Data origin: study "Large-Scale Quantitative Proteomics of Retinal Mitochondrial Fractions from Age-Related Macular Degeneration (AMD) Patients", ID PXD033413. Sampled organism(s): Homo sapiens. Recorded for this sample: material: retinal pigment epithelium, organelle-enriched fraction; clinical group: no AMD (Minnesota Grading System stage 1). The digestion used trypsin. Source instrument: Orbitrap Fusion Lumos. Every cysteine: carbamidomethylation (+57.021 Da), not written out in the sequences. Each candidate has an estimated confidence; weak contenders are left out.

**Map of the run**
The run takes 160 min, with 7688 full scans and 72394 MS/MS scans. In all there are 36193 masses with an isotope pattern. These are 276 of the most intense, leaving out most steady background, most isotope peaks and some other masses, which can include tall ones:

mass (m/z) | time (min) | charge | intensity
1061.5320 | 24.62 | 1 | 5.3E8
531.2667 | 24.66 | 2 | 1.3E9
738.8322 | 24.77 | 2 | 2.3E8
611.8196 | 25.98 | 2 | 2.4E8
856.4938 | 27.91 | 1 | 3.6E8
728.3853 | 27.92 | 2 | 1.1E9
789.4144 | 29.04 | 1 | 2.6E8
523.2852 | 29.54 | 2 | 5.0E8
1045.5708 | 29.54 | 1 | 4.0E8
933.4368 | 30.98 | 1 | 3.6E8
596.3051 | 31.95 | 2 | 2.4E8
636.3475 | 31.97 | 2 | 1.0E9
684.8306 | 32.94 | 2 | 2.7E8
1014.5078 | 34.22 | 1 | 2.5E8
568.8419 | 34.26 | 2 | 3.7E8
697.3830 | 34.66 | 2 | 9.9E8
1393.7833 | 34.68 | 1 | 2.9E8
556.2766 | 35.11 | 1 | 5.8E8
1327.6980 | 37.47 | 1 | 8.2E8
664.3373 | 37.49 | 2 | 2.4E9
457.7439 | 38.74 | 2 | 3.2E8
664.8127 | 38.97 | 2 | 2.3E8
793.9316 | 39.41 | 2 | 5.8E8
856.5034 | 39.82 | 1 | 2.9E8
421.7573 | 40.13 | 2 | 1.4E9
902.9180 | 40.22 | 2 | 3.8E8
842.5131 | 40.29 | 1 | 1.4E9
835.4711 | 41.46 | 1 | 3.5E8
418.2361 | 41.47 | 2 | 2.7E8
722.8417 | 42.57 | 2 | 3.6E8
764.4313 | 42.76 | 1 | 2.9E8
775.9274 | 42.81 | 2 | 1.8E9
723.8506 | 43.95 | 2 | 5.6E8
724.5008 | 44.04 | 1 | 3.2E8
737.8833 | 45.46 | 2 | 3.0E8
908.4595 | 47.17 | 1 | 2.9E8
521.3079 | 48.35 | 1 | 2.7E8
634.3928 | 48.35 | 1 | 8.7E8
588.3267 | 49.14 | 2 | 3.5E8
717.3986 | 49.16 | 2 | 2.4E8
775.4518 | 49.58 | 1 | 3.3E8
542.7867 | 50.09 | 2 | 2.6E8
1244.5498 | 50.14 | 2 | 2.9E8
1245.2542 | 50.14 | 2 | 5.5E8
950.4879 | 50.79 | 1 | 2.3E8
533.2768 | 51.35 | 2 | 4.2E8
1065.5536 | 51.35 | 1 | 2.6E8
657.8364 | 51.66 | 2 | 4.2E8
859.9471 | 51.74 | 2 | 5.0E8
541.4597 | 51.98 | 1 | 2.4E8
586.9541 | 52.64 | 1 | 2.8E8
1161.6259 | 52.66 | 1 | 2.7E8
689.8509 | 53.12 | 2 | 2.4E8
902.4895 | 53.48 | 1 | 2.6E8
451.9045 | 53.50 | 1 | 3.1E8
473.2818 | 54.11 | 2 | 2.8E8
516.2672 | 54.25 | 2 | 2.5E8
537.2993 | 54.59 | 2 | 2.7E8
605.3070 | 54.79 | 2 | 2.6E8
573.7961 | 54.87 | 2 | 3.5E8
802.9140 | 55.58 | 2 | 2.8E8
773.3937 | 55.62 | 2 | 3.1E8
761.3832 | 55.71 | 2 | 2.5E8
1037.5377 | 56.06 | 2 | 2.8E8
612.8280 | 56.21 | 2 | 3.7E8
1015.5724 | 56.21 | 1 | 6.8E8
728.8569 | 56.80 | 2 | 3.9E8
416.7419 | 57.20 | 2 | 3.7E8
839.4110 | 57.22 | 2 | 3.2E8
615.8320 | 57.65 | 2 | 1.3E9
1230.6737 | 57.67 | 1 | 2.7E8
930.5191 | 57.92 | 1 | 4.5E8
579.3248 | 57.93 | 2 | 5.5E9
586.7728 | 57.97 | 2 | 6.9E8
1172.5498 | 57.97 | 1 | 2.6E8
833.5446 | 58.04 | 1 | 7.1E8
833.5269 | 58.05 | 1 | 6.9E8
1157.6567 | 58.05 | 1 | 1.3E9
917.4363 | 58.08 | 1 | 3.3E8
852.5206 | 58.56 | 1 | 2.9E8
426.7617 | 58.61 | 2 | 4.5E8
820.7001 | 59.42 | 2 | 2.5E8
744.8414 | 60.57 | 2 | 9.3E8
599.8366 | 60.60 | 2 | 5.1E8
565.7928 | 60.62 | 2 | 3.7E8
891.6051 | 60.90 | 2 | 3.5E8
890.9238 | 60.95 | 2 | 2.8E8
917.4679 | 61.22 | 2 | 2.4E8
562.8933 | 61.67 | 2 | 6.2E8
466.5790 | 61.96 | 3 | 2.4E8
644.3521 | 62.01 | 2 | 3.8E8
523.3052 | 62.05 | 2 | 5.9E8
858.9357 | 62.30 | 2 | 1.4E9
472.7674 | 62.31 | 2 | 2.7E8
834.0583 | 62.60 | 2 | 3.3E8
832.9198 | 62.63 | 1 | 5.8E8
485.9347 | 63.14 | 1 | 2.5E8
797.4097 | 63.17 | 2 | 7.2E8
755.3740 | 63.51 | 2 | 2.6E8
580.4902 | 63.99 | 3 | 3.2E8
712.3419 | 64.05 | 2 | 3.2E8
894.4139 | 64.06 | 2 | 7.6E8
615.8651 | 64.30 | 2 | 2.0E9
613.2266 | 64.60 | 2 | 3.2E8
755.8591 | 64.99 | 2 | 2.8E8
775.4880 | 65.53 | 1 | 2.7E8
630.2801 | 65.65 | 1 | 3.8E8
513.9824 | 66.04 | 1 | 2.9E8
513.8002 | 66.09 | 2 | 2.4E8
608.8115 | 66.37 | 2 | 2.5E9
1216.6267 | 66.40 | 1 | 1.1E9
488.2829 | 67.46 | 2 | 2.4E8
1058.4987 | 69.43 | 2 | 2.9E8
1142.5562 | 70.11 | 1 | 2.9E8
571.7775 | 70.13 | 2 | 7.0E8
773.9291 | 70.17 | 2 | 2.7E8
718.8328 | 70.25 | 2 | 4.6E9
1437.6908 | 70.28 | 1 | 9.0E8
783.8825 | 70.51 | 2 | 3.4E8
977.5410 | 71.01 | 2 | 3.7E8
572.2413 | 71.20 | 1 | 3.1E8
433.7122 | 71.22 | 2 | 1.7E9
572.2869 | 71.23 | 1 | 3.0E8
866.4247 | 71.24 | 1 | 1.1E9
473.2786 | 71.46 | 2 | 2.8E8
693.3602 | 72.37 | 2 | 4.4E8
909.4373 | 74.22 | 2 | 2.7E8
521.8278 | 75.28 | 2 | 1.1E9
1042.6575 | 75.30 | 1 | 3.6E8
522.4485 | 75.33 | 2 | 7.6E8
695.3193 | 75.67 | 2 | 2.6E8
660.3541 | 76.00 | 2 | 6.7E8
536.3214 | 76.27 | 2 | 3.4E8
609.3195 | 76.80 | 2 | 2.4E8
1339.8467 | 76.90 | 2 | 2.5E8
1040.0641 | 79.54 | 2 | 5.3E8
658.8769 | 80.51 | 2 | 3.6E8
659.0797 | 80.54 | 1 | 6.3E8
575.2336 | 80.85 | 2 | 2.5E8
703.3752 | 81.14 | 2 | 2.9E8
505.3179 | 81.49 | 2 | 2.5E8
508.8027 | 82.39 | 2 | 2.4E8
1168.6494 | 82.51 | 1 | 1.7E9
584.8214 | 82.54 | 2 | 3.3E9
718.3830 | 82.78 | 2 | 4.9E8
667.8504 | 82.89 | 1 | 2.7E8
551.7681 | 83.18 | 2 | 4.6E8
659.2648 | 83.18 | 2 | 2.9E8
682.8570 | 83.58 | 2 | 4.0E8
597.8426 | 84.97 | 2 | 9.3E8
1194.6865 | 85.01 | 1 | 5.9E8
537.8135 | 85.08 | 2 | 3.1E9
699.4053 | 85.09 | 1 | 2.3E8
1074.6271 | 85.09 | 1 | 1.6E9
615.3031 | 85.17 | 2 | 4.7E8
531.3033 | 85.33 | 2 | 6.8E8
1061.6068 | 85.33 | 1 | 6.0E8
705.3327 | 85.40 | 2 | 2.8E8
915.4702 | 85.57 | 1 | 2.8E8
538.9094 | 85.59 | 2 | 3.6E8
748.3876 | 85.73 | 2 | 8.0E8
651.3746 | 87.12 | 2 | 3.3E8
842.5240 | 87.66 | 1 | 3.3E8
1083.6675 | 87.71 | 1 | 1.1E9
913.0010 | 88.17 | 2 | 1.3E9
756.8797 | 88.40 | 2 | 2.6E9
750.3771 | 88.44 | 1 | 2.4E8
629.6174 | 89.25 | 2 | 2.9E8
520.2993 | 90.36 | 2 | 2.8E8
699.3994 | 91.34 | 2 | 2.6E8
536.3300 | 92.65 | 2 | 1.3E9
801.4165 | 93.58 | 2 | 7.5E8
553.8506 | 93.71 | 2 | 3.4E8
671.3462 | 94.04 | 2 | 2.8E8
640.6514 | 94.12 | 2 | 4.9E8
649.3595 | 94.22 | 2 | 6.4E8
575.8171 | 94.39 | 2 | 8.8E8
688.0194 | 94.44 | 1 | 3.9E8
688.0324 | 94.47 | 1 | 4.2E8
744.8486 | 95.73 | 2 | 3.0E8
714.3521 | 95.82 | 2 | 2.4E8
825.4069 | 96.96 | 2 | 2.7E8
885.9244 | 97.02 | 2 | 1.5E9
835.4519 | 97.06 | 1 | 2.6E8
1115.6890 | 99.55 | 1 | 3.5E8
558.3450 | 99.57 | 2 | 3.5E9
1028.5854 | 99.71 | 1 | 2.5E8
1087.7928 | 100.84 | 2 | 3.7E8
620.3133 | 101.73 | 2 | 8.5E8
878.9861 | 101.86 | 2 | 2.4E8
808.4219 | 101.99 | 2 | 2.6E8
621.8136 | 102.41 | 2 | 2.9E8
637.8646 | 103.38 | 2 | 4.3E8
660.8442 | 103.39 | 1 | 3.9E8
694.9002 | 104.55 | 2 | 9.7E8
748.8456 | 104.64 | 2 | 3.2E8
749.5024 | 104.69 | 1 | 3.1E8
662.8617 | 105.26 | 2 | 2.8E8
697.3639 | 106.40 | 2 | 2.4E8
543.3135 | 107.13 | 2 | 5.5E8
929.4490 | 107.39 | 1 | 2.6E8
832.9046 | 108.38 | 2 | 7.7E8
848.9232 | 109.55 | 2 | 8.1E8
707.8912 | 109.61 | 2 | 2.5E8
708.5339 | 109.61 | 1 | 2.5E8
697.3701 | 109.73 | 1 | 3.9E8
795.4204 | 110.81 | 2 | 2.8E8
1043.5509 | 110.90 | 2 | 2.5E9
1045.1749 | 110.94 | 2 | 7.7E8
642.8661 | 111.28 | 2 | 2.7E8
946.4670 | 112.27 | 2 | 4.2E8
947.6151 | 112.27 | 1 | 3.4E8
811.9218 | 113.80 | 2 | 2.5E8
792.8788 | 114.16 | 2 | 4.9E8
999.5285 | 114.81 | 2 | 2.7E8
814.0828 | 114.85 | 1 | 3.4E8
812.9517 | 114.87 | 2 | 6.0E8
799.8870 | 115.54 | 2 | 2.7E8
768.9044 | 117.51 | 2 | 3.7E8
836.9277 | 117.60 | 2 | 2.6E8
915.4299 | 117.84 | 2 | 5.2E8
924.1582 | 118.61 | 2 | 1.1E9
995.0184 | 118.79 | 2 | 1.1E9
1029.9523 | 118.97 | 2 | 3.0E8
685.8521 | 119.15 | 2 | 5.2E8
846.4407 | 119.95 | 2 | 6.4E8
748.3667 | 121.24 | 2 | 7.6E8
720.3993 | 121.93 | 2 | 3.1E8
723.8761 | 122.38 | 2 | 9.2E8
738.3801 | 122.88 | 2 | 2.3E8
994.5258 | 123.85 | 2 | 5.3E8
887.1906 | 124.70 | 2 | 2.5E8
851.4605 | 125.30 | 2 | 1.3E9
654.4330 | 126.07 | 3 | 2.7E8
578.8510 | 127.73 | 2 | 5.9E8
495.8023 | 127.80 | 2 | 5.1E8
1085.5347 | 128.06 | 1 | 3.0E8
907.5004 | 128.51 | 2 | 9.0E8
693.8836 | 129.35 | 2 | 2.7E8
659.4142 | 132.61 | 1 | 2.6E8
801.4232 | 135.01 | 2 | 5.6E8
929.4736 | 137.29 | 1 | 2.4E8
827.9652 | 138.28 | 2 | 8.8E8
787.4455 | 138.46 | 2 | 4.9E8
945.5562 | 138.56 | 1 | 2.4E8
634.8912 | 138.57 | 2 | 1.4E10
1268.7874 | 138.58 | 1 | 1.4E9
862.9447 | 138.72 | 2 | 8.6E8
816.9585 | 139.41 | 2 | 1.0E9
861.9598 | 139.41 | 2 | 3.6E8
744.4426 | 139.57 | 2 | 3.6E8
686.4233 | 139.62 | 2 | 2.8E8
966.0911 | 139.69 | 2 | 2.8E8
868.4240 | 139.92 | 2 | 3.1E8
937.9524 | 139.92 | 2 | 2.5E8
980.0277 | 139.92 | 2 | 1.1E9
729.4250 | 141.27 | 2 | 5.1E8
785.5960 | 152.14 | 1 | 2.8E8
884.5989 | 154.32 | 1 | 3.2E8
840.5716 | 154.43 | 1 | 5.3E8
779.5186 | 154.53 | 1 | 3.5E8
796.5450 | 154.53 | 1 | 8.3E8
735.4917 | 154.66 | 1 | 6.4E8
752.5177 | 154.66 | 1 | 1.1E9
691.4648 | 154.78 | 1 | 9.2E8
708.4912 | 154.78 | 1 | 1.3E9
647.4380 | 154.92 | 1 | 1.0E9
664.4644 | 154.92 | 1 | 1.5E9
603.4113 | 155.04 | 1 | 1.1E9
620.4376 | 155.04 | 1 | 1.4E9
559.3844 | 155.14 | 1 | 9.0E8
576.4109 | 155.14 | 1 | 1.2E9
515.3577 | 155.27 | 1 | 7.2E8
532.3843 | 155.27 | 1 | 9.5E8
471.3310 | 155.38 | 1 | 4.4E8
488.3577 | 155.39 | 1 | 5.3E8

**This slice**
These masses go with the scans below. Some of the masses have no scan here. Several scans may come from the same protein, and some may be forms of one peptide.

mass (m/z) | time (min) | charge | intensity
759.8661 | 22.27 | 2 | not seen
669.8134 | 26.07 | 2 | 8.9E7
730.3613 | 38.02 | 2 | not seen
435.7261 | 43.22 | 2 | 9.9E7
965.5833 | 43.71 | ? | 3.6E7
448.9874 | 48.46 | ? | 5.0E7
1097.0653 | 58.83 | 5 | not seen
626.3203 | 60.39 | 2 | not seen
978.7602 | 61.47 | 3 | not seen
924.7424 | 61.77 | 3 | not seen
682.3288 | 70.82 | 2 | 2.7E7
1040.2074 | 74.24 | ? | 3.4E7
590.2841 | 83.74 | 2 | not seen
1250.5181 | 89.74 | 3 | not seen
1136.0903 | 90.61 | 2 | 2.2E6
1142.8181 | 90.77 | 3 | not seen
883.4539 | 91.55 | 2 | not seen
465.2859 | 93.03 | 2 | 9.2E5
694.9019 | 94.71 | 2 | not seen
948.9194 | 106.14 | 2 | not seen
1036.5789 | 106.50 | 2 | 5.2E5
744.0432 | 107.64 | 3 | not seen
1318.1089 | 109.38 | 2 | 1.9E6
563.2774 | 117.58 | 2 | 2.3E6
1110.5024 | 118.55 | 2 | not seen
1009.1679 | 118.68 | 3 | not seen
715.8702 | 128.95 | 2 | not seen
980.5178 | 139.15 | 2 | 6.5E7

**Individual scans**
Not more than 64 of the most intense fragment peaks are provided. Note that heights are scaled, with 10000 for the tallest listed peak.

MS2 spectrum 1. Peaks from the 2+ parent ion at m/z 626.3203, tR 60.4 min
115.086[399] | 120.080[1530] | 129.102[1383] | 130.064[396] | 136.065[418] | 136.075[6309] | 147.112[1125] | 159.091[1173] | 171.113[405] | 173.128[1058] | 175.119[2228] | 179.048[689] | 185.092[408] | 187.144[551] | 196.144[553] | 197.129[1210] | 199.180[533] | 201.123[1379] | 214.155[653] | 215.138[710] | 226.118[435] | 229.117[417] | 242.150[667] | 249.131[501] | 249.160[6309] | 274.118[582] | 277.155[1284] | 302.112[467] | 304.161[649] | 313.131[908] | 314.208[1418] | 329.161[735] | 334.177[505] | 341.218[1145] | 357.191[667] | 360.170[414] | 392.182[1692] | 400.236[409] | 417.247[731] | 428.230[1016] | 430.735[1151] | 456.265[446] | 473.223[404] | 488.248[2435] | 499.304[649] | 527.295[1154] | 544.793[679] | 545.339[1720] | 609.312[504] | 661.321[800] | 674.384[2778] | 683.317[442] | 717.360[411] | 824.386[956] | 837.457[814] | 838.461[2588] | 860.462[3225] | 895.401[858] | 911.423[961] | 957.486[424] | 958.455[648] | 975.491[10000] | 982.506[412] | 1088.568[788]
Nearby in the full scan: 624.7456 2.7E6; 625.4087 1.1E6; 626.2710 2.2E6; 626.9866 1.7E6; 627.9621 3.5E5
What it could be: {"YIDWEKLER": "99%"}
Source protein: Protein kinase C beta type (PRKCB, P05771)
Peak assignments:
| m/z | ion |
|---|---|
| 975.491 | y7 |
| 136.075 | immonium Y |
| 249.160 | a2 |
| 860.462 | y6 |
| 674.384 | y5 |
| 488.248 | y7(2+) |
| 175.119 | y1 |
| 545.339 | y4 |
| 392.182 | b3 |
| 201.123 | int(ID-28) |
| 277.155 | b2 |
| 159.091 | immonium W |
| 430.735 | y6(2+) |
| 1088.568 | y8 |
| 417.247 | y3 |
| 544.793 | y8(2+) |
| 304.161 | y2 |
| 958.455 | y7-17 |
| 274.118 | int(DW-28) |
| 302.112 | int(DW) |
| 957.486 | y7-18 |
| 229.117 | int(ID) |

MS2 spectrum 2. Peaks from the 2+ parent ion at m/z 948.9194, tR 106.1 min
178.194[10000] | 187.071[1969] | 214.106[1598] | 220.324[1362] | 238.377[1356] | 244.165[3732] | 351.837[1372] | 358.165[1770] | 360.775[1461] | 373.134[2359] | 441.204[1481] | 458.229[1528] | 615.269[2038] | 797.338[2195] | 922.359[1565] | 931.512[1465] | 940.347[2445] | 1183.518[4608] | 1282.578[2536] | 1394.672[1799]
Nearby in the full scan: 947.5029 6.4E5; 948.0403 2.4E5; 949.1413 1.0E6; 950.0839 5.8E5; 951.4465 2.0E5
What it could be: {"AGEDLEVSEGLMCFDPK": "90%"}
Source protein: Activating signal cointegrator 1 complex subunit 3 (ASCC3, Q8N3C0)
Peak assignments:
| m/z | ion |
|---|---|
| 1183.518 | y10 |
| 244.165 | y2 |
| 1282.578 | y11 |
| 373.134 | b4 |
| 797.338 | y6 |
| 615.269 | b6 |

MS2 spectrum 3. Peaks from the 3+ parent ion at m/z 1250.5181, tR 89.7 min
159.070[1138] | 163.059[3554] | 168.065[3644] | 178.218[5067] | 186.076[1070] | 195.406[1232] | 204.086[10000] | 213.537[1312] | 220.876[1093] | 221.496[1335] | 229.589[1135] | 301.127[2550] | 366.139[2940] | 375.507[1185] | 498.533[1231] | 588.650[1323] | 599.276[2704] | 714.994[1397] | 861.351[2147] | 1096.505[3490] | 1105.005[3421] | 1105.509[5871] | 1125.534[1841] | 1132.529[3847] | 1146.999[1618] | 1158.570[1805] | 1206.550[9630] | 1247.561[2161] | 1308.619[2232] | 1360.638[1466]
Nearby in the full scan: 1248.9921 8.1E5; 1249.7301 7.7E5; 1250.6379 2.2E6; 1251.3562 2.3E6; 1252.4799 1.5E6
What it could be: {"YHYN(+1540.53)GTLLDGTLFDSSYSR": "90%"}
Source protein: Peptidyl-prolyl cis-trans isomerase FKBP9 (FKBP9, O95302)
Peak assignments:
| m/z | ion |
|---|---|
| 204.086 | oxonium HexNAc |
| 1206.550 | Y1(2+) |
| 1105.509 | Y0(2+) iso1 |
| 1132.529 | y10 |
| 168.065 | oxonium HexNAc-2H2O |
| 1105.005 | Y0(2+) |
| 366.139 | oxonium HexHexNAc |
| 599.276 | y5 |
| 301.127 | b2 |
| 1247.561 | y11 |
| 1360.638 | y12 |
| 186.076 | oxonium HexNAc-H2O |

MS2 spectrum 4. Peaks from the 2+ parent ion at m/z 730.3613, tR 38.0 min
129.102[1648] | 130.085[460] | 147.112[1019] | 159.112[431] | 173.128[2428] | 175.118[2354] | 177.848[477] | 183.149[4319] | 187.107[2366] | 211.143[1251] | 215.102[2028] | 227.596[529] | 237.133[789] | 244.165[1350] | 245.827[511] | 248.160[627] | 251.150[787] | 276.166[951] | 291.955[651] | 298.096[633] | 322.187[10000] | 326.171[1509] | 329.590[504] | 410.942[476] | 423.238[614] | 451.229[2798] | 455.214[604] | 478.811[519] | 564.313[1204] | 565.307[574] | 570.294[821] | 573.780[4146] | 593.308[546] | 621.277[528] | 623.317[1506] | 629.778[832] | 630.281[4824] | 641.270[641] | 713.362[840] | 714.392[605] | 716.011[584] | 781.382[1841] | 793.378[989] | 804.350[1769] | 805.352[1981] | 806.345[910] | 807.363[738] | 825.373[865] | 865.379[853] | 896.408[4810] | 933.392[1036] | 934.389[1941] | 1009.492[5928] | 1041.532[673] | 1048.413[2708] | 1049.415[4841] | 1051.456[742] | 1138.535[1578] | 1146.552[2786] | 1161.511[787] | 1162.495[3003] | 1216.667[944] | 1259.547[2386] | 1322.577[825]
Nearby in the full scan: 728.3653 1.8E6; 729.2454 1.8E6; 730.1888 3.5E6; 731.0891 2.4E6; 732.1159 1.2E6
What it could be: {"DVVHLDSEKDFR": "99%"}
Source protein: Protein disulfide-isomerase A5 (PDIA5, Q14554)
Peak assignments:
| m/z | ion |
|---|---|
| 322.187 | y2 |
| 1009.492 | y8 |
| 896.408 | y7 |
| 573.780 | y9(2+) |
| 451.229 | b4 |
| 1146.552 | y9 |
| 187.107 | a2 |
| 175.118 | y1 |
| 215.102 | b2 |
| 781.382 | y6 |
| 1138.535 | b10 |
| 623.317 | y10(2+) |
| 564.313 | b5 |
| 237.133 | int(VH) |
| 251.150 | int(HL) |
| 565.307 | y4 |

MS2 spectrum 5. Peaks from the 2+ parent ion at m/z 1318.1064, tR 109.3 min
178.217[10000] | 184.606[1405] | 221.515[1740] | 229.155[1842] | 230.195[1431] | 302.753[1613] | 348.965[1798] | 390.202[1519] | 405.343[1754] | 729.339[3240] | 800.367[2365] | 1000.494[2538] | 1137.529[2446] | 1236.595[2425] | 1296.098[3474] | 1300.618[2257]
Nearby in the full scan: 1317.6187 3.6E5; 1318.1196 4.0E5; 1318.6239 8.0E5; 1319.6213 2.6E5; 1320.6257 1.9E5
What it could be: {"FEIWDTAGQ(+0.98)ERYHSLAPMYYR as its M+1 isotope": "85%"}
Source protein: Ras-related protein Rab-5C (RAB5C, P51148) (or a close relative)
Peak assignments:
| m/z | ion |
|---|---|
| 729.339 | y5 |
| 1000.494 | y8 |
| 1137.529 | y9 |
| 800.367 | y6 |
| 1300.618 | y10 |
| 390.202 | b3 |

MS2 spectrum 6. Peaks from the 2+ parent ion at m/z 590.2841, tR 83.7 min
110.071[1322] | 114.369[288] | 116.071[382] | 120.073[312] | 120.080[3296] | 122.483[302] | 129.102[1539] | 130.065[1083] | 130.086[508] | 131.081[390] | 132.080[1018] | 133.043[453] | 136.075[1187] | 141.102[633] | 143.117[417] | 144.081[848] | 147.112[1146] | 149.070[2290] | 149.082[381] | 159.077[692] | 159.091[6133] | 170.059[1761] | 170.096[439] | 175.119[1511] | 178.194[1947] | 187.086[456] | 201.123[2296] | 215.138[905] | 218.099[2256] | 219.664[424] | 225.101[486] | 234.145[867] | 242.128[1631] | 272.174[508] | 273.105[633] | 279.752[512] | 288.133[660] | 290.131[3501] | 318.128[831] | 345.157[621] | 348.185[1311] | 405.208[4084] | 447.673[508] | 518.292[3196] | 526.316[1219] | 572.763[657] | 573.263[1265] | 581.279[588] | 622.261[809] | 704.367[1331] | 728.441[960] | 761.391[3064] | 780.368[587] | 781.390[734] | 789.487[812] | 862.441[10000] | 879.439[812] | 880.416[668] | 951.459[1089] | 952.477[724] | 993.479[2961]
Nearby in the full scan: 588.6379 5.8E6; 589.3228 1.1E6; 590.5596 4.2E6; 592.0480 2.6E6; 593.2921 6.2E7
What it could be: {"WMTGWLGGGSK": "99%"}
Source protein: Thyroid receptor-interacting protein 11 (TRIP11, Q15643)
Peak assignments:
| m/z | ion |
|---|---|
| 862.441 | y9 |
| 159.091 | immonium W |
| 405.208 | y5 |
| 290.131 | a2 |
| 518.292 | y6 |
| 761.391 | y8 |
| 993.479 | y10 |
| 129.102 | y1-18 |
| 704.367 | y7 |
| 348.185 | y4 |
| 147.112 | y1 |
| 234.145 | y2 |
| 318.128 | b2 |
| 159.077 | int(TG) |
| 345.157 | int(TGW) |
| 581.279 | precursor-18(2+) |
| 130.086 | y1-17 |
| 131.081 | int(TG-28) |

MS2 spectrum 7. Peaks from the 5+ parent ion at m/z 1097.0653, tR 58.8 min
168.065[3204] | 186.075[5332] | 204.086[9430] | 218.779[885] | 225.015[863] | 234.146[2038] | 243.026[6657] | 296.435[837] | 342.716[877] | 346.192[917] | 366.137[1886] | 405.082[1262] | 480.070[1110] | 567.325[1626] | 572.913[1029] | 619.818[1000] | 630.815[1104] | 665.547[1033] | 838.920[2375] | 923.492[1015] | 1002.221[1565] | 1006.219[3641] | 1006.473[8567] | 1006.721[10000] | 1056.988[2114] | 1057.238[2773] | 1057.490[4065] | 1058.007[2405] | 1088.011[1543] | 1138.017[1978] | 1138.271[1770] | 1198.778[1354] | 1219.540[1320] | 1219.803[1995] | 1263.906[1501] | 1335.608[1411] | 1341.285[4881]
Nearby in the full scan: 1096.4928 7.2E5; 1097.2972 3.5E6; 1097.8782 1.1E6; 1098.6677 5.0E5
What it could be: none found

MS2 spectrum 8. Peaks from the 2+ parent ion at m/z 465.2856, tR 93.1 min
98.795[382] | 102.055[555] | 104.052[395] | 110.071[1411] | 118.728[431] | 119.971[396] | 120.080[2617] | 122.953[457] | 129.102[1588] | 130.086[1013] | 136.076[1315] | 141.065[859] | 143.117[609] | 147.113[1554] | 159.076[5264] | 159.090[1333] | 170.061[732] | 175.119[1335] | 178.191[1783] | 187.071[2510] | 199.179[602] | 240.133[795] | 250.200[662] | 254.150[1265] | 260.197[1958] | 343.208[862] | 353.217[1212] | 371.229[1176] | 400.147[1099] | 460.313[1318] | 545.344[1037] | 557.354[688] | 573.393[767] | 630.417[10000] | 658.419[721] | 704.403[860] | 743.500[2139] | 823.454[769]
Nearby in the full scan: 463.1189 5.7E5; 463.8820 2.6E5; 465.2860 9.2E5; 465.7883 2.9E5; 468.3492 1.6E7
What it could be: {"DAIGISLLK": "99%"}
Source protein: N-acylneuraminate cytidylyltransferase (CMAS, Q8NFW8)
Peak assignments:
| m/z | ion |
|---|---|
| 630.417 | y6 |
| 159.076 | a2 |
| 187.071 | b2 |
| 743.500 | y7 |
| 260.197 | y2 |
| 129.102 | y1-18 |
| 147.113 | y1 |
| 460.313 | y4 |
| 371.229 | int(IGIS) |
| 130.086 | y1-17 |
| 573.393 | y5 |

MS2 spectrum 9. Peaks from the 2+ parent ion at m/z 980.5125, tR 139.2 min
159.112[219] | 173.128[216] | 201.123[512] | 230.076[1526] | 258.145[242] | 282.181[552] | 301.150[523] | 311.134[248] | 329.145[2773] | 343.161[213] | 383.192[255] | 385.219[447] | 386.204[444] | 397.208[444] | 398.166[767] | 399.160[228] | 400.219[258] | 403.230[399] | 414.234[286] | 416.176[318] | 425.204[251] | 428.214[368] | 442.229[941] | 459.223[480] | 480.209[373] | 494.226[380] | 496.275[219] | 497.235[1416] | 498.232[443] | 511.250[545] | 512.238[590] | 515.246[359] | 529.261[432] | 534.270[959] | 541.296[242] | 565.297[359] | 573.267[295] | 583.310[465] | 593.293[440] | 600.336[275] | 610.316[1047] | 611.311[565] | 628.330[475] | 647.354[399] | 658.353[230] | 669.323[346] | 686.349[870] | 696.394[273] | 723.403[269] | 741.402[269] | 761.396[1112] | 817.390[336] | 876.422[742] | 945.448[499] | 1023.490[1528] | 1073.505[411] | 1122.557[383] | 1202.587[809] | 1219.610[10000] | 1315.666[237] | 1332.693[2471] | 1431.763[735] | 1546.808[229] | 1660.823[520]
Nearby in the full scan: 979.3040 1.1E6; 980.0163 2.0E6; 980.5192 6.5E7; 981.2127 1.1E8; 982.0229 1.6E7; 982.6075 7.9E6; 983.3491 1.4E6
What it could be: {"ISVNNVLPVFDNLMQQK as its M+1 isotope": "90%"}
Source protein: Cathepsin D (CTSD, P07339)
Peak assignments:
| m/z | ion |
|---|---|
| 1219.610 | y10 |
| 1332.693 | y11 |
| 1023.490 | y8 |
| 230.076 | int(DN) |
| 761.396 | y6 |
| 534.270 | y4 |
| 686.349 | int(PVFDNL) |
| 1202.587 | y10-17 |
| 876.422 | y7 |
| 1431.763 | y12 |
| 282.181 | b3-18 |
| 511.250 | b5-17 |
| 301.150 | int(SVN) |
| 201.123 | b2 |
| 459.223 | int(PVFD) |
| 385.219 | y3-18 |
| 386.204 | y3-17 |
| 397.208 | b4-17 |
| 647.354 | y5 |
| 403.230 | y3 |
| 1122.557 | y9 |
| 573.267 | int(PVFDN) |
| 414.234 | b4 |
| 723.403 | b7-17 |
| 258.145 | y2-17 |
| 1315.666 | y11-17 |
| 173.128 | a2 |
| 343.161 | int(DNL) |

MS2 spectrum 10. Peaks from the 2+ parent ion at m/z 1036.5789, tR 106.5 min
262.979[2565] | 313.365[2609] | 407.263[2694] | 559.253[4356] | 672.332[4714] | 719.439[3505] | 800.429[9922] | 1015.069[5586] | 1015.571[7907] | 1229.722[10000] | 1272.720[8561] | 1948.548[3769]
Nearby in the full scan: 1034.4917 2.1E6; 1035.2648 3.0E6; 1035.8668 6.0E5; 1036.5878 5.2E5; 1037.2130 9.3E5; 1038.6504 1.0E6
What it could be: {"KEWDLKPIADRAQ(+0.98)IFLK": "65%"}
Source protein: Delta-1-pyrroline-5-carboxylate dehydrogenase, mitochondrial (ALDH4A1, P30038), if the peptide is right
Peak assignments:
| m/z | ion |
|---|---|
| 800.429 | b6 |
| 1272.720 | y11 |
| 672.332 | b5 |
| 559.253 | b4 |
| 407.263 | y3 |

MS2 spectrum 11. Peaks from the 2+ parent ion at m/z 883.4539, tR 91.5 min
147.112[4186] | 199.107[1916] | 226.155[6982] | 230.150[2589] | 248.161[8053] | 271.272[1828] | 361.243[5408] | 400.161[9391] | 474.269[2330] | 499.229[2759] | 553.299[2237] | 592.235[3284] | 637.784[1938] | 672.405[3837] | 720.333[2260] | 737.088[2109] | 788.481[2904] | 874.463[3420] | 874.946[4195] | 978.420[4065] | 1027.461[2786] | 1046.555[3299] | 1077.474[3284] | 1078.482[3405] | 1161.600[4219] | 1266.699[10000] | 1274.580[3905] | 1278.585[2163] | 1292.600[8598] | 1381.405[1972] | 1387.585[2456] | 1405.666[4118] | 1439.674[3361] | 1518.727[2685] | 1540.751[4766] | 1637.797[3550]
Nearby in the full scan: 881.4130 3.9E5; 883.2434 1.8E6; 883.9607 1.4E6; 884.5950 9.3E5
What it could be: {"KPTFMDEEVQSILTK": "99%"}
Source protein: Small ribosomal subunit protein mS22 (MRPS22, P82650)
Peak assignments:
| m/z | ion |
|---|---|
| 1292.600 | b11 |
| 248.161 | y2 |
| 226.155 | b2 |
| 361.243 | y3 |
| 1540.751 | y13 |
| 1161.600 | y10 |
| 874.946 | precursor-17(2+) |
| 147.112 | y1 |
| 1405.666 | b12 |
| 978.420 | b8 |
| 1274.580 | b11-18 |
| 672.405 | y6-17 |
| 1637.797 | y14 |
| 874.463 | precursor-18(2+) |
| 1078.482 | b9 iso1 |
| 1046.555 | y9 |
| 1077.474 | b9 |
| 788.481 | y7 |
| 1518.727 | b13 |
| 230.150 | y2-18 |
| 474.269 | b4 |
| 720.333 | b6 |
| 637.784 | b11-18(2+) |
| 199.107 | int(PT) |

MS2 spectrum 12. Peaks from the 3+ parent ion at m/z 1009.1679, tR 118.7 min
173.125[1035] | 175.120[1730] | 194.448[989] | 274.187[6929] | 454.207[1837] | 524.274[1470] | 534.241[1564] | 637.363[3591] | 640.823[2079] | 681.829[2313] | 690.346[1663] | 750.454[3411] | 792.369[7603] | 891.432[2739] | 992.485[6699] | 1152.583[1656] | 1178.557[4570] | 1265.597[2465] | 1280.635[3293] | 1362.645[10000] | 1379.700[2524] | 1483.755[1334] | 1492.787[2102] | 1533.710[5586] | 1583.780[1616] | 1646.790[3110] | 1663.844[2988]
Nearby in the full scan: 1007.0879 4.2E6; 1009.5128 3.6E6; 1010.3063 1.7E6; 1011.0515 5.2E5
What it could be: {"SSLVHLLCQNQVLGNPSWTVGCSVDVR": "99%"}
Source protein: Rab-like protein 3 (RABL3, Q5HYI8)
Peak assignments:
| m/z | ion |
|---|---|
| 1362.645 | y12 |
| 792.369 | y7 |
| 274.187 | y2 |
| 992.485 | y9 |
| 1533.710 | y14 |
| 1178.557 | y10 |
| 637.363 | b6 |
| 750.454 | b7 |
| 1280.635 | b11 |
| 1646.790 | y15 |
| 1663.844 | b15 |
| 891.432 | y8 |
| 1379.700 | b12 |
| 1265.597 | y11 |
| 681.829 | y12(2+) |
| 1492.787 | b13 |
| 640.823 | b11(2+) |
| 175.120 | y1 |
| 690.346 | b12(2+) |
| 1152.583 | b10 |
| 524.274 | b5 |

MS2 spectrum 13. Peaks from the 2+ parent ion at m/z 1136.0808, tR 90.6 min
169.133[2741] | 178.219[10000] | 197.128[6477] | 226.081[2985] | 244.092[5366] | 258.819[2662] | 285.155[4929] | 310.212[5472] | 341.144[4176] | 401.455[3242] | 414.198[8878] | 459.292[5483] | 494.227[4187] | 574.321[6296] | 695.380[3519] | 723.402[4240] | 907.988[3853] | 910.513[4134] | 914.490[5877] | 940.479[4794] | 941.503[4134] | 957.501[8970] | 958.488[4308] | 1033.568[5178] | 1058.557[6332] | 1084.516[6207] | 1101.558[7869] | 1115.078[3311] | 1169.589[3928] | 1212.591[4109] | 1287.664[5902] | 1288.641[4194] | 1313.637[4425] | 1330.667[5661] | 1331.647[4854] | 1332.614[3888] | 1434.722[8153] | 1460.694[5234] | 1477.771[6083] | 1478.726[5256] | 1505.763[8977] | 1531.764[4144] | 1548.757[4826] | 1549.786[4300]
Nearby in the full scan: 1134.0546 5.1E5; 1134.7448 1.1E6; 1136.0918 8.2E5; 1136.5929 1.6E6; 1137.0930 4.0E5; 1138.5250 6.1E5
What it could be: {"VANEPVLAFTQGSPER(+0.98)DALQK": "40%"}
Source protein: Delta-1-pyrroline-5-carboxylate dehydrogenase, mitochondrial (ALDH4A1, P30038), if the peptide is right
Peak assignments:
| m/z | ion |
|---|---|
| 957.501 | y8 |
| 414.198 | b4 |
| 1101.558 | y10 |
| 197.128 | int(PV) |
| 574.321 | y5 |
| 1084.516 | y10-17 |
| 1330.667 | y12 |
| 459.292 | y4 |
| 310.212 | int(PVL) |
| 244.092 | int(NE) |
| 1460.694 | y13-17 |
| 285.155 | b3 |
| 1548.757 | y14 |
| 940.479 | y8-17 |
| 1313.637 | y12-17 |
| 723.402 | b7 |
| 494.227 | b5-17 |
| 341.144 | int(NEP) |
| 1531.764 | y14-17 |
| 941.503 | b9 |
| 1212.591 | y11-17 |
| 226.081 | int(NE-18) |
| 169.133 | int(PV-28) |

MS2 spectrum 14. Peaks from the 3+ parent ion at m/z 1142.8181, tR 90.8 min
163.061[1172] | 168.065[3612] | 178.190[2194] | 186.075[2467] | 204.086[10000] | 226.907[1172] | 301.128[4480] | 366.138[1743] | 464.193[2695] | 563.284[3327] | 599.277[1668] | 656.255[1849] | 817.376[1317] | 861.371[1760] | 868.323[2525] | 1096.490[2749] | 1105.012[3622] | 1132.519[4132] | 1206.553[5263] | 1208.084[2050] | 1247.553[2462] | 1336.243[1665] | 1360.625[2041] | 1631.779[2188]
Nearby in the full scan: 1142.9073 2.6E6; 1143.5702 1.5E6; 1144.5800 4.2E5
What it could be: {"YHYN(+1216.42)GTLLDGTLFDSSYSR as its M+1 isotope": "90%"}
Source protein: Peptidyl-prolyl cis-trans isomerase FKBP9 (FKBP9, O95302)
Peak assignments:
| m/z | ion |
|---|---|
| 204.086 | oxonium HexNAc |
| 1206.553 | Y1(2+) |
| 301.128 | b2 |
| 1132.519 | y10 |
| 1105.012 | Y0(2+) |
| 168.065 | oxonium HexNAc-2H2O |
| 464.193 | b3 |
| 186.075 | oxonium HexNAc-H2O |
| 1247.553 | y11 |
| 1631.779 | y15 |
| 1360.625 | y12 |
| 861.371 | y7 |
| 366.138 | oxonium HexHexNAc |
| 599.277 | y5 |

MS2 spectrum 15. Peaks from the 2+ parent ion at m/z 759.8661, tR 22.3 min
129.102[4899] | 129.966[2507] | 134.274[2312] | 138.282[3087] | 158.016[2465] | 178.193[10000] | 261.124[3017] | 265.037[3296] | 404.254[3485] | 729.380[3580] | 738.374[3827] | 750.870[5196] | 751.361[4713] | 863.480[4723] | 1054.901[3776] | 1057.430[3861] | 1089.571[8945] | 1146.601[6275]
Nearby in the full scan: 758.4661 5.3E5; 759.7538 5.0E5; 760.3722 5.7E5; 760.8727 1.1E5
What it could be: {"EGDAGPETSTAVEKK": "90%"}
Source protein: Transmembrane protein 128 (TMEM128, Q5BJH2)
Peak assignments:
| m/z | ion |
|---|---|
| 1089.571 | y10 |
| 1146.601 | y11 |
| 750.870 | precursor-18(2+) |
| 129.102 | y1-18 |
| 863.480 | y8 |
| 751.361 | precursor-17(2+) |
| 404.254 | y3 |

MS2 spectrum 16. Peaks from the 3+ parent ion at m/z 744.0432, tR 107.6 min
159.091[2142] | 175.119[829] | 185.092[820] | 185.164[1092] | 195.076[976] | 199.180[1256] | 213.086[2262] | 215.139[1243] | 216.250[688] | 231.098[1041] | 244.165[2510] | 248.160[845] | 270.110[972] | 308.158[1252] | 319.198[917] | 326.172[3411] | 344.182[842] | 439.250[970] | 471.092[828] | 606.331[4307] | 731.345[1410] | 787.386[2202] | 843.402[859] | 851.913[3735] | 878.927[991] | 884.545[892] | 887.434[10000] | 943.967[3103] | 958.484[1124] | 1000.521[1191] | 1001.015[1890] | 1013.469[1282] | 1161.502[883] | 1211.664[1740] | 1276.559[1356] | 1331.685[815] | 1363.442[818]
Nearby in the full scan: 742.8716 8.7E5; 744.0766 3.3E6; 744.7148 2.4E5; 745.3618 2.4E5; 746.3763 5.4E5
What it could be: {"ETLIAEIEELDRQNQEATK": "90%"}
Source protein: Thyroid receptor-interacting protein 11 (TRIP11, Q15643)
Peak assignments:
| m/z | ion |
|---|---|
| 887.434 | y15(2+) |
| 851.913 | y14(2+) |
| 326.172 | b3-18 |
| 943.967 | y16(2+) |
| 213.086 | b2-18 |
| 787.386 | y13(2+) |
| 1001.015 | y17(2+) iso1 |
| 215.139 | int(TL) |
| 1000.521 | y17(2+) |
| 231.098 | b2 |
| 878.927 | y15-17(2+) |
| 439.250 | b4-18 |
| 319.198 | y3 |
| 843.402 | y14-17(2+) |
| 248.160 | y2 |
| 344.182 | b3 |

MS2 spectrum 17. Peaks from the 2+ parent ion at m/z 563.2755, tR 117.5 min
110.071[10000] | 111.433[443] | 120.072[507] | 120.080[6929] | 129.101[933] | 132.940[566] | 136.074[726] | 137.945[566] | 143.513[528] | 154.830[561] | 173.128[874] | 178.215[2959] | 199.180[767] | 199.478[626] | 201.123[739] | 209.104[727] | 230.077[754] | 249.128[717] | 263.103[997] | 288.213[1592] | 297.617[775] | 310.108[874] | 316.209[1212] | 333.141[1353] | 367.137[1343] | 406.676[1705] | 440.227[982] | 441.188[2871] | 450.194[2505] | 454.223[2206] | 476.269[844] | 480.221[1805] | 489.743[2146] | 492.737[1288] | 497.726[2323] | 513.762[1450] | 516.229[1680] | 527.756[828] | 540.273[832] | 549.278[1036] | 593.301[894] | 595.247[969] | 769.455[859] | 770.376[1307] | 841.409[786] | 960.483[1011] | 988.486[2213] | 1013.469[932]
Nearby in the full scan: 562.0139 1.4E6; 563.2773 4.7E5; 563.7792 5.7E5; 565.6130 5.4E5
What it could be: no confident match

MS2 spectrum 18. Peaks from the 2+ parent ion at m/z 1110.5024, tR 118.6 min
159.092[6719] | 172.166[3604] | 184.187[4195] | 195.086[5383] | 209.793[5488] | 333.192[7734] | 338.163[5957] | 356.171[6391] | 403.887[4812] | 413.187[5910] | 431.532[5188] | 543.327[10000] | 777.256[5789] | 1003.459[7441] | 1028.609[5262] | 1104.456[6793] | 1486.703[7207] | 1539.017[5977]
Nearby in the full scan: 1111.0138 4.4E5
What it could be: {"AFHGWNEFDISEDEPLWK": "90%"}
Source protein: Calcium-transporting ATPase type 2C member 1 (ATP2C1, P98194)
Peak assignments:
| m/z | ion |
|---|---|
| 543.327 | y4 |
| 333.192 | y2 |
| 1003.459 | y8 |
| 1104.456 | b9 |
| 159.092 | immonium W |
| 356.171 | b3 |
| 338.163 | b3-18 |
| 413.187 | b4 |
| 195.086 | int(HG) |

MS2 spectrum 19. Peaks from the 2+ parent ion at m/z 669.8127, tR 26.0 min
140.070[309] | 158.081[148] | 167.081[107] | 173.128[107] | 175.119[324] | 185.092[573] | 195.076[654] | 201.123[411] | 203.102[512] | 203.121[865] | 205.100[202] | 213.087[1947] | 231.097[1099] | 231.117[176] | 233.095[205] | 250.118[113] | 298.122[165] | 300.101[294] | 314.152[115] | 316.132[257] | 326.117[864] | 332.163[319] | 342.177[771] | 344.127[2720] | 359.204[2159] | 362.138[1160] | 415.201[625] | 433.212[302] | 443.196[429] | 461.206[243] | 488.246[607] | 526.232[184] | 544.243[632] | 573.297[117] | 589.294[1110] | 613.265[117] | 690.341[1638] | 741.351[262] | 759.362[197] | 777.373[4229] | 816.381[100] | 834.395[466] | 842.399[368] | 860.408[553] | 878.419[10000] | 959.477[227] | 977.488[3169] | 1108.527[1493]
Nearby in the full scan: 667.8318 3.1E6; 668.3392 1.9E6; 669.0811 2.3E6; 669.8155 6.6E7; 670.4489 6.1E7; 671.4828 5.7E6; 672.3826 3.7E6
What it could be: {"ETMVTSTTEPSR": "99%"}
Source protein: Glucosidase 2 subunit beta (PRKCSH, P14314)
Peak assignments:
| m/z | ion |
|---|---|
| 878.419 | y8 |
| 777.373 | y7 |
| 977.488 | y9 |
| 344.127 | b3-18 |
| 359.204 | y3 |
| 213.087 | b2-18 |
| 690.341 | y6 |
| 1108.527 | y10 |
| 362.138 | b3 |
| 589.294 | y5 |
| 231.097 | b2 |
| 203.121 | int(MV-28) |
| 342.177 | y3-17 |
| 544.243 | b5-18 |
| 488.246 | y4 |
| 185.092 | int(PS) |
| 860.408 | y8-18 |
| 203.102 | a2 |
| 443.196 | b4-18 |
| 201.123 | int(VT) |
| 175.119 | y1 |
| 332.163 | int(TMV) |
| 433.212 | a4 |
| 461.206 | b4 |
| 959.477 | y9-18 |
| 233.095 | int(TM) |
| 205.100 | int(TM-28) |
| 759.362 | y7-18 |
| 231.117 | int(MV) |
| 314.152 | int(TMV-18) |
| 167.081 | int(PS-18) |
| 173.128 | int(VT-28) |

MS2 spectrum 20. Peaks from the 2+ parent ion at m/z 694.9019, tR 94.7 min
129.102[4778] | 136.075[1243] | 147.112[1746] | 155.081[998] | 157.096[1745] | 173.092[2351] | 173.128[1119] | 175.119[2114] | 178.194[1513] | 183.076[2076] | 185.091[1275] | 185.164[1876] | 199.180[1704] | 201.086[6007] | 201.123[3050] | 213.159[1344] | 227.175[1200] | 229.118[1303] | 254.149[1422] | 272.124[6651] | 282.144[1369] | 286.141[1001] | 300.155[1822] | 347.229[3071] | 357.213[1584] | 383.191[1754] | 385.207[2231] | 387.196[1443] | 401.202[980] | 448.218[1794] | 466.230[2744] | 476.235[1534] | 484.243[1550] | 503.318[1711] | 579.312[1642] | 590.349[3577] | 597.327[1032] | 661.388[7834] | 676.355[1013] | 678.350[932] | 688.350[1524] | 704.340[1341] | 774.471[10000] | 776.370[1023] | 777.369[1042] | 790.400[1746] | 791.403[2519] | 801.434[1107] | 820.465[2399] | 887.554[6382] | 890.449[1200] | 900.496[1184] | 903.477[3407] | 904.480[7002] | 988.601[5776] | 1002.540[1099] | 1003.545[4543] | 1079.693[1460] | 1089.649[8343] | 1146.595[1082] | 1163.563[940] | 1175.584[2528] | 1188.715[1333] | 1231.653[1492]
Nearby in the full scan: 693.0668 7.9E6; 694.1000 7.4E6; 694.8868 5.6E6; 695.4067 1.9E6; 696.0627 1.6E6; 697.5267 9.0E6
What it could be: {"EAVTTLIASGVSIK": "99%"}
Source protein: Calcium-transporting ATPase type 2C member 1 (ATP2C1, P98194)
Peak assignments:
| m/z | ion |
|---|---|
| 774.471 | y8 |
| 1089.649 | y11 |
| 661.388 | y7 |
| 887.554 | y9 |
| 201.086 | b2 |
| 988.601 | y10 |
| 129.102 | y1-18 |
| 590.349 | y6 |
| 347.229 | y3 |
| 201.123 | int(VT) |
| 173.092 | a2 |
| 183.076 | b2-18 |
| 300.155 | b3 |
| 383.191 | b4-18 |
| 147.112 | y1 |
| 157.096 | int(GV) |
| 503.318 | y5 |
| 199.180 | int(LI-28) |
| 357.213 | int(GVSI) |
| 484.243 | b5-18 |
| 282.144 | b3-18 |
| 1188.715 | y12 |
| 227.175 | int(LI) |
| 173.128 | int(VT-28) |
| 597.327 | b6-18 |
| 401.202 | b4 |

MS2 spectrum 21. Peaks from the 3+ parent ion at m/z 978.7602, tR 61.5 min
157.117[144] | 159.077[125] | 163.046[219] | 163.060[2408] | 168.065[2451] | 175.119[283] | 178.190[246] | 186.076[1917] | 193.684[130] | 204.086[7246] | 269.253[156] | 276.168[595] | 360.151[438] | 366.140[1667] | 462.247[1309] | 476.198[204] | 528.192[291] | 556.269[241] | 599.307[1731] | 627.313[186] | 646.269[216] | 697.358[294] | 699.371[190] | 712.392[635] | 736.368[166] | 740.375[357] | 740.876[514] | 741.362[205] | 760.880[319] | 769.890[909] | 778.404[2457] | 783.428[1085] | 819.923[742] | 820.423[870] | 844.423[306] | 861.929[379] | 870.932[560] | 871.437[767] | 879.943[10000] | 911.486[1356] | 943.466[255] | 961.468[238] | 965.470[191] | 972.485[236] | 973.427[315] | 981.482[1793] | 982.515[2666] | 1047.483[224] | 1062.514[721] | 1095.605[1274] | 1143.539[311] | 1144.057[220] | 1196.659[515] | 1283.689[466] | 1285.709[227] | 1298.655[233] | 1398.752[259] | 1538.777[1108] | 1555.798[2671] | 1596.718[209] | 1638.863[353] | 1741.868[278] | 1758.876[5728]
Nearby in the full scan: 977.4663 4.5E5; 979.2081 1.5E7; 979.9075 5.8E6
What it could be: {"SAN(+1378.48)STLAQALHWTR": "90%"}
Source protein: Lipase maturation factor 2 (LMF2, Q9BU23)
Peak assignments:
| m/z | ion |
|---|---|
| 879.943 | Y1(2+) |
| 204.086 | oxonium HexNAc |
| 1758.876 | Y1 |
| 1555.798 | Y0 |
| 778.404 | Y0(2+) |
| 168.065 | oxonium HexNAc-2H2O |
| 186.076 | oxonium HexNAc-H2O |
| 981.482 | Y2(2+) |
| 599.307 | y4 |
| 366.140 | oxonium HexHexNAc |
| 911.486 | y7 |
| 462.247 | y3 |
| 1095.605 | y9 |
| 783.428 | y6 |
| 1062.514 | Y3(2+) |
| 712.392 | y5 |
| 276.168 | y2 |
| 1196.659 | y10 |
| 1283.689 | y11 |
| 360.151 | b4 |
| 1143.539 | Y4(2+) |
| 844.423 | b9 |
| 528.192 | oxonium Hex2HexNAc |
| 175.119 | y1 |
| 556.269 | b6-18 |
| 699.371 | y12(2+) |
| 627.313 | b7-18 |
| 159.077 | b2 |

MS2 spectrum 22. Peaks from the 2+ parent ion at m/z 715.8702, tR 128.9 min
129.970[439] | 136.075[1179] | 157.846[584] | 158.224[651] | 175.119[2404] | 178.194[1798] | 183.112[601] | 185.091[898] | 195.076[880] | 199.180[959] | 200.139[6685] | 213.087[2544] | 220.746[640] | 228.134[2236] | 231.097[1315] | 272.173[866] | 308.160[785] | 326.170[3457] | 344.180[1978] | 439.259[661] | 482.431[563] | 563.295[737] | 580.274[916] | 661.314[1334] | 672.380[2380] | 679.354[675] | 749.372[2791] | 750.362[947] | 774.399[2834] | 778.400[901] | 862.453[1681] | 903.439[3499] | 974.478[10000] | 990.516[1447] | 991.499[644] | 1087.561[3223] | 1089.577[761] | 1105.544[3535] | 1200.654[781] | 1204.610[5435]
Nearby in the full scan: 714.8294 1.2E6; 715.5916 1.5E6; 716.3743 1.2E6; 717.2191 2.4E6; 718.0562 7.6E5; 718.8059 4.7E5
What it could be: {"ETLIAEIEELDR": "99%"}
Source protein: Thyroid receptor-interacting protein 11 (TRIP11, Q15643)
Peak assignments:
| m/z | ion |
|---|---|
| 974.478 | y8 |
| 903.439 | y7 |
| 326.170 | b3-18 |
| 1087.561 | y9 |
| 774.399 | y6 |
| 213.087 | b2-18 |
| 175.119 | y1 |
| 344.180 | b3 |
| 661.314 | y5 |
| 231.097 | b2 |
| 1200.654 | y10 |
| 439.259 | b4-18 |
Looks chimeric with: NIVDQIWSFGPR [z=2] - b2 228.134, y2 272.173, y5 563.295, y6 749.372, y7 862.453, y8 990.516, y9 1105.544, y10 1204.610

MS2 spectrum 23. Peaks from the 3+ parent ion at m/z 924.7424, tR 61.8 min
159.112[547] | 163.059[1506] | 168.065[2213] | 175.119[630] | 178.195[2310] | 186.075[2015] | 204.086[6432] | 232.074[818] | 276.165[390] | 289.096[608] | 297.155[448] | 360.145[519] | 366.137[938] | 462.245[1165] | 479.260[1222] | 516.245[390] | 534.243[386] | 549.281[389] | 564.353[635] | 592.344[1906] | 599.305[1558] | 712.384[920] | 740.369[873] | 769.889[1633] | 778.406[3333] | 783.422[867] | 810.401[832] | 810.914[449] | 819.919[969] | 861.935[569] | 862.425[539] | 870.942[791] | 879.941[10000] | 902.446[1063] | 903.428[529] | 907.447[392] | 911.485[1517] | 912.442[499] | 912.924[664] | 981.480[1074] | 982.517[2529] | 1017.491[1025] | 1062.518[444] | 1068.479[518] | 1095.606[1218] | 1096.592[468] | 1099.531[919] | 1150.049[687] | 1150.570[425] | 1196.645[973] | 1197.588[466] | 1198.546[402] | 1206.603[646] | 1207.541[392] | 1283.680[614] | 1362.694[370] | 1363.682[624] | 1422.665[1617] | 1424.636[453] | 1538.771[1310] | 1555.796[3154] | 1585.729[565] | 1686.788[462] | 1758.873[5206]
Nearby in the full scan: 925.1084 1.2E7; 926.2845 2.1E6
What it could be: {"SAN(+1216.42)STLAQALHWTR": "90%"}
Source protein: Lipase maturation factor 2 (LMF2, Q9BU23)
Peak assignments:
| m/z | ion |
|---|---|
| 879.941 | Y1(2+) |
| 204.086 | oxonium HexNAc |
| 1758.873 | Y1 |
| 778.406 | Y0(2+) |
| 1555.796 | Y0 |
| 982.517 | y8 |
| 168.065 | oxonium HexNAc-2H2O |
| 186.075 | oxonium HexNAc-H2O |
| 599.305 | y4 |
| 911.485 | y7 |
| 1095.606 | y9 |
| 462.245 | y3 |
| 981.480 | Y2(2+) |
| 1196.645 | y10 |
| 366.137 | oxonium HexHexNAc |
| 712.384 | y5 |
| 783.422 | y6 |
| 175.119 | y1 |
| 1363.682 | b13-18 |
| 1283.680 | y11 |
| 360.145 | b4 |
| 1062.518 | Y3(2+) |
| 276.165 | y2 |

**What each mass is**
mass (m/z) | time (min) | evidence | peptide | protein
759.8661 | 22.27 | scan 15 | EGDAGPETSTAVEKK | TMEM128
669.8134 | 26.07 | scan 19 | ETMVTSTTEPSR | PRKCSH
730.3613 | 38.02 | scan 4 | DVVHLDSEKDFR | PDIA5
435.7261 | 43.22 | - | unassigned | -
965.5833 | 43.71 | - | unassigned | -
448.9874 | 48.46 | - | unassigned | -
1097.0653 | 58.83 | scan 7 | unassigned | -
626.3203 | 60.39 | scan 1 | YIDWEKLER | PRKCB
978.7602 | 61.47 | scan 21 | SAN(+1378.48)STLAQALHWTR | LMF2
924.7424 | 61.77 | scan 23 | SAN(+1216.42)STLAQALHWTR | LMF2
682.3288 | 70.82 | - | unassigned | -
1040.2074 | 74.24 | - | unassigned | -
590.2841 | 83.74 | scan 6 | WMTGWLGGGSK | TRIP11
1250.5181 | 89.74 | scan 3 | YHYN(+1540.53)GTLLDGTLFDSSYSR | FKBP9
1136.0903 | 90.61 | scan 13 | VANEPVLAFTQGSPER(+0.98)DALQK (only a guess) | ALDH4A1, if the peptide is right
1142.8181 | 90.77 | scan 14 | YHYN(+1216.42)GTLLDGTLFDSSYSR as its M+1 isotope | FKBP9
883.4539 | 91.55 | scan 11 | KPTFMDEEVQSILTK | MRPS22
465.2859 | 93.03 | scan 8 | DAIGISLLK | CMAS
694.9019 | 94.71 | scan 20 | EAVTTLIASGVSIK | ATP2C1
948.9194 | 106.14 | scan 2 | AGEDLEVSEGLMCFDPK | ASCC3
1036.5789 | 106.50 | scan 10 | KEWDLKPIADRAQ(+0.98)IFLK (uncertain) | ALDH4A1, if the peptide is right
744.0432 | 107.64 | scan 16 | ETLIAEIEELDRQNQEATK | TRIP11
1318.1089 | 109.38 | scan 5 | FEIWDTAGQ(+0.98)ERYHSLAPMYYR as its M+1 isotope | RAB5C (or a close relative)
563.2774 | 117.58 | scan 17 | unassigned | -
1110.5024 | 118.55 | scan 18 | AFHGWNEFDISEDEPLWK | ATP2C1
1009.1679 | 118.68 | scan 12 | SSLVHLLCQNQVLGNPSWTVGCSVDVR | RABL3
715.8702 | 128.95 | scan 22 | ETLIAEIEELDR | TRIP11
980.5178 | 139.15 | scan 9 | ISVNNVLPVFDNLMQQK as its M+1 isotope | CTSD

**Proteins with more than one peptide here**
- Scans 6, 16 and 22: 3 peptides of Thyroid receptor-interacting protein 11 (TRIP11, Q15643). These scans cover residues 491-509 and 1831-1841 of its 1979 residues.
- Scans 18 and 20: 2 peptides of Calcium-transporting ATPase type 2C member 1 (ATP2C1, P98194). These scans cover residues 56-73 and 554-567 of its 919 residues.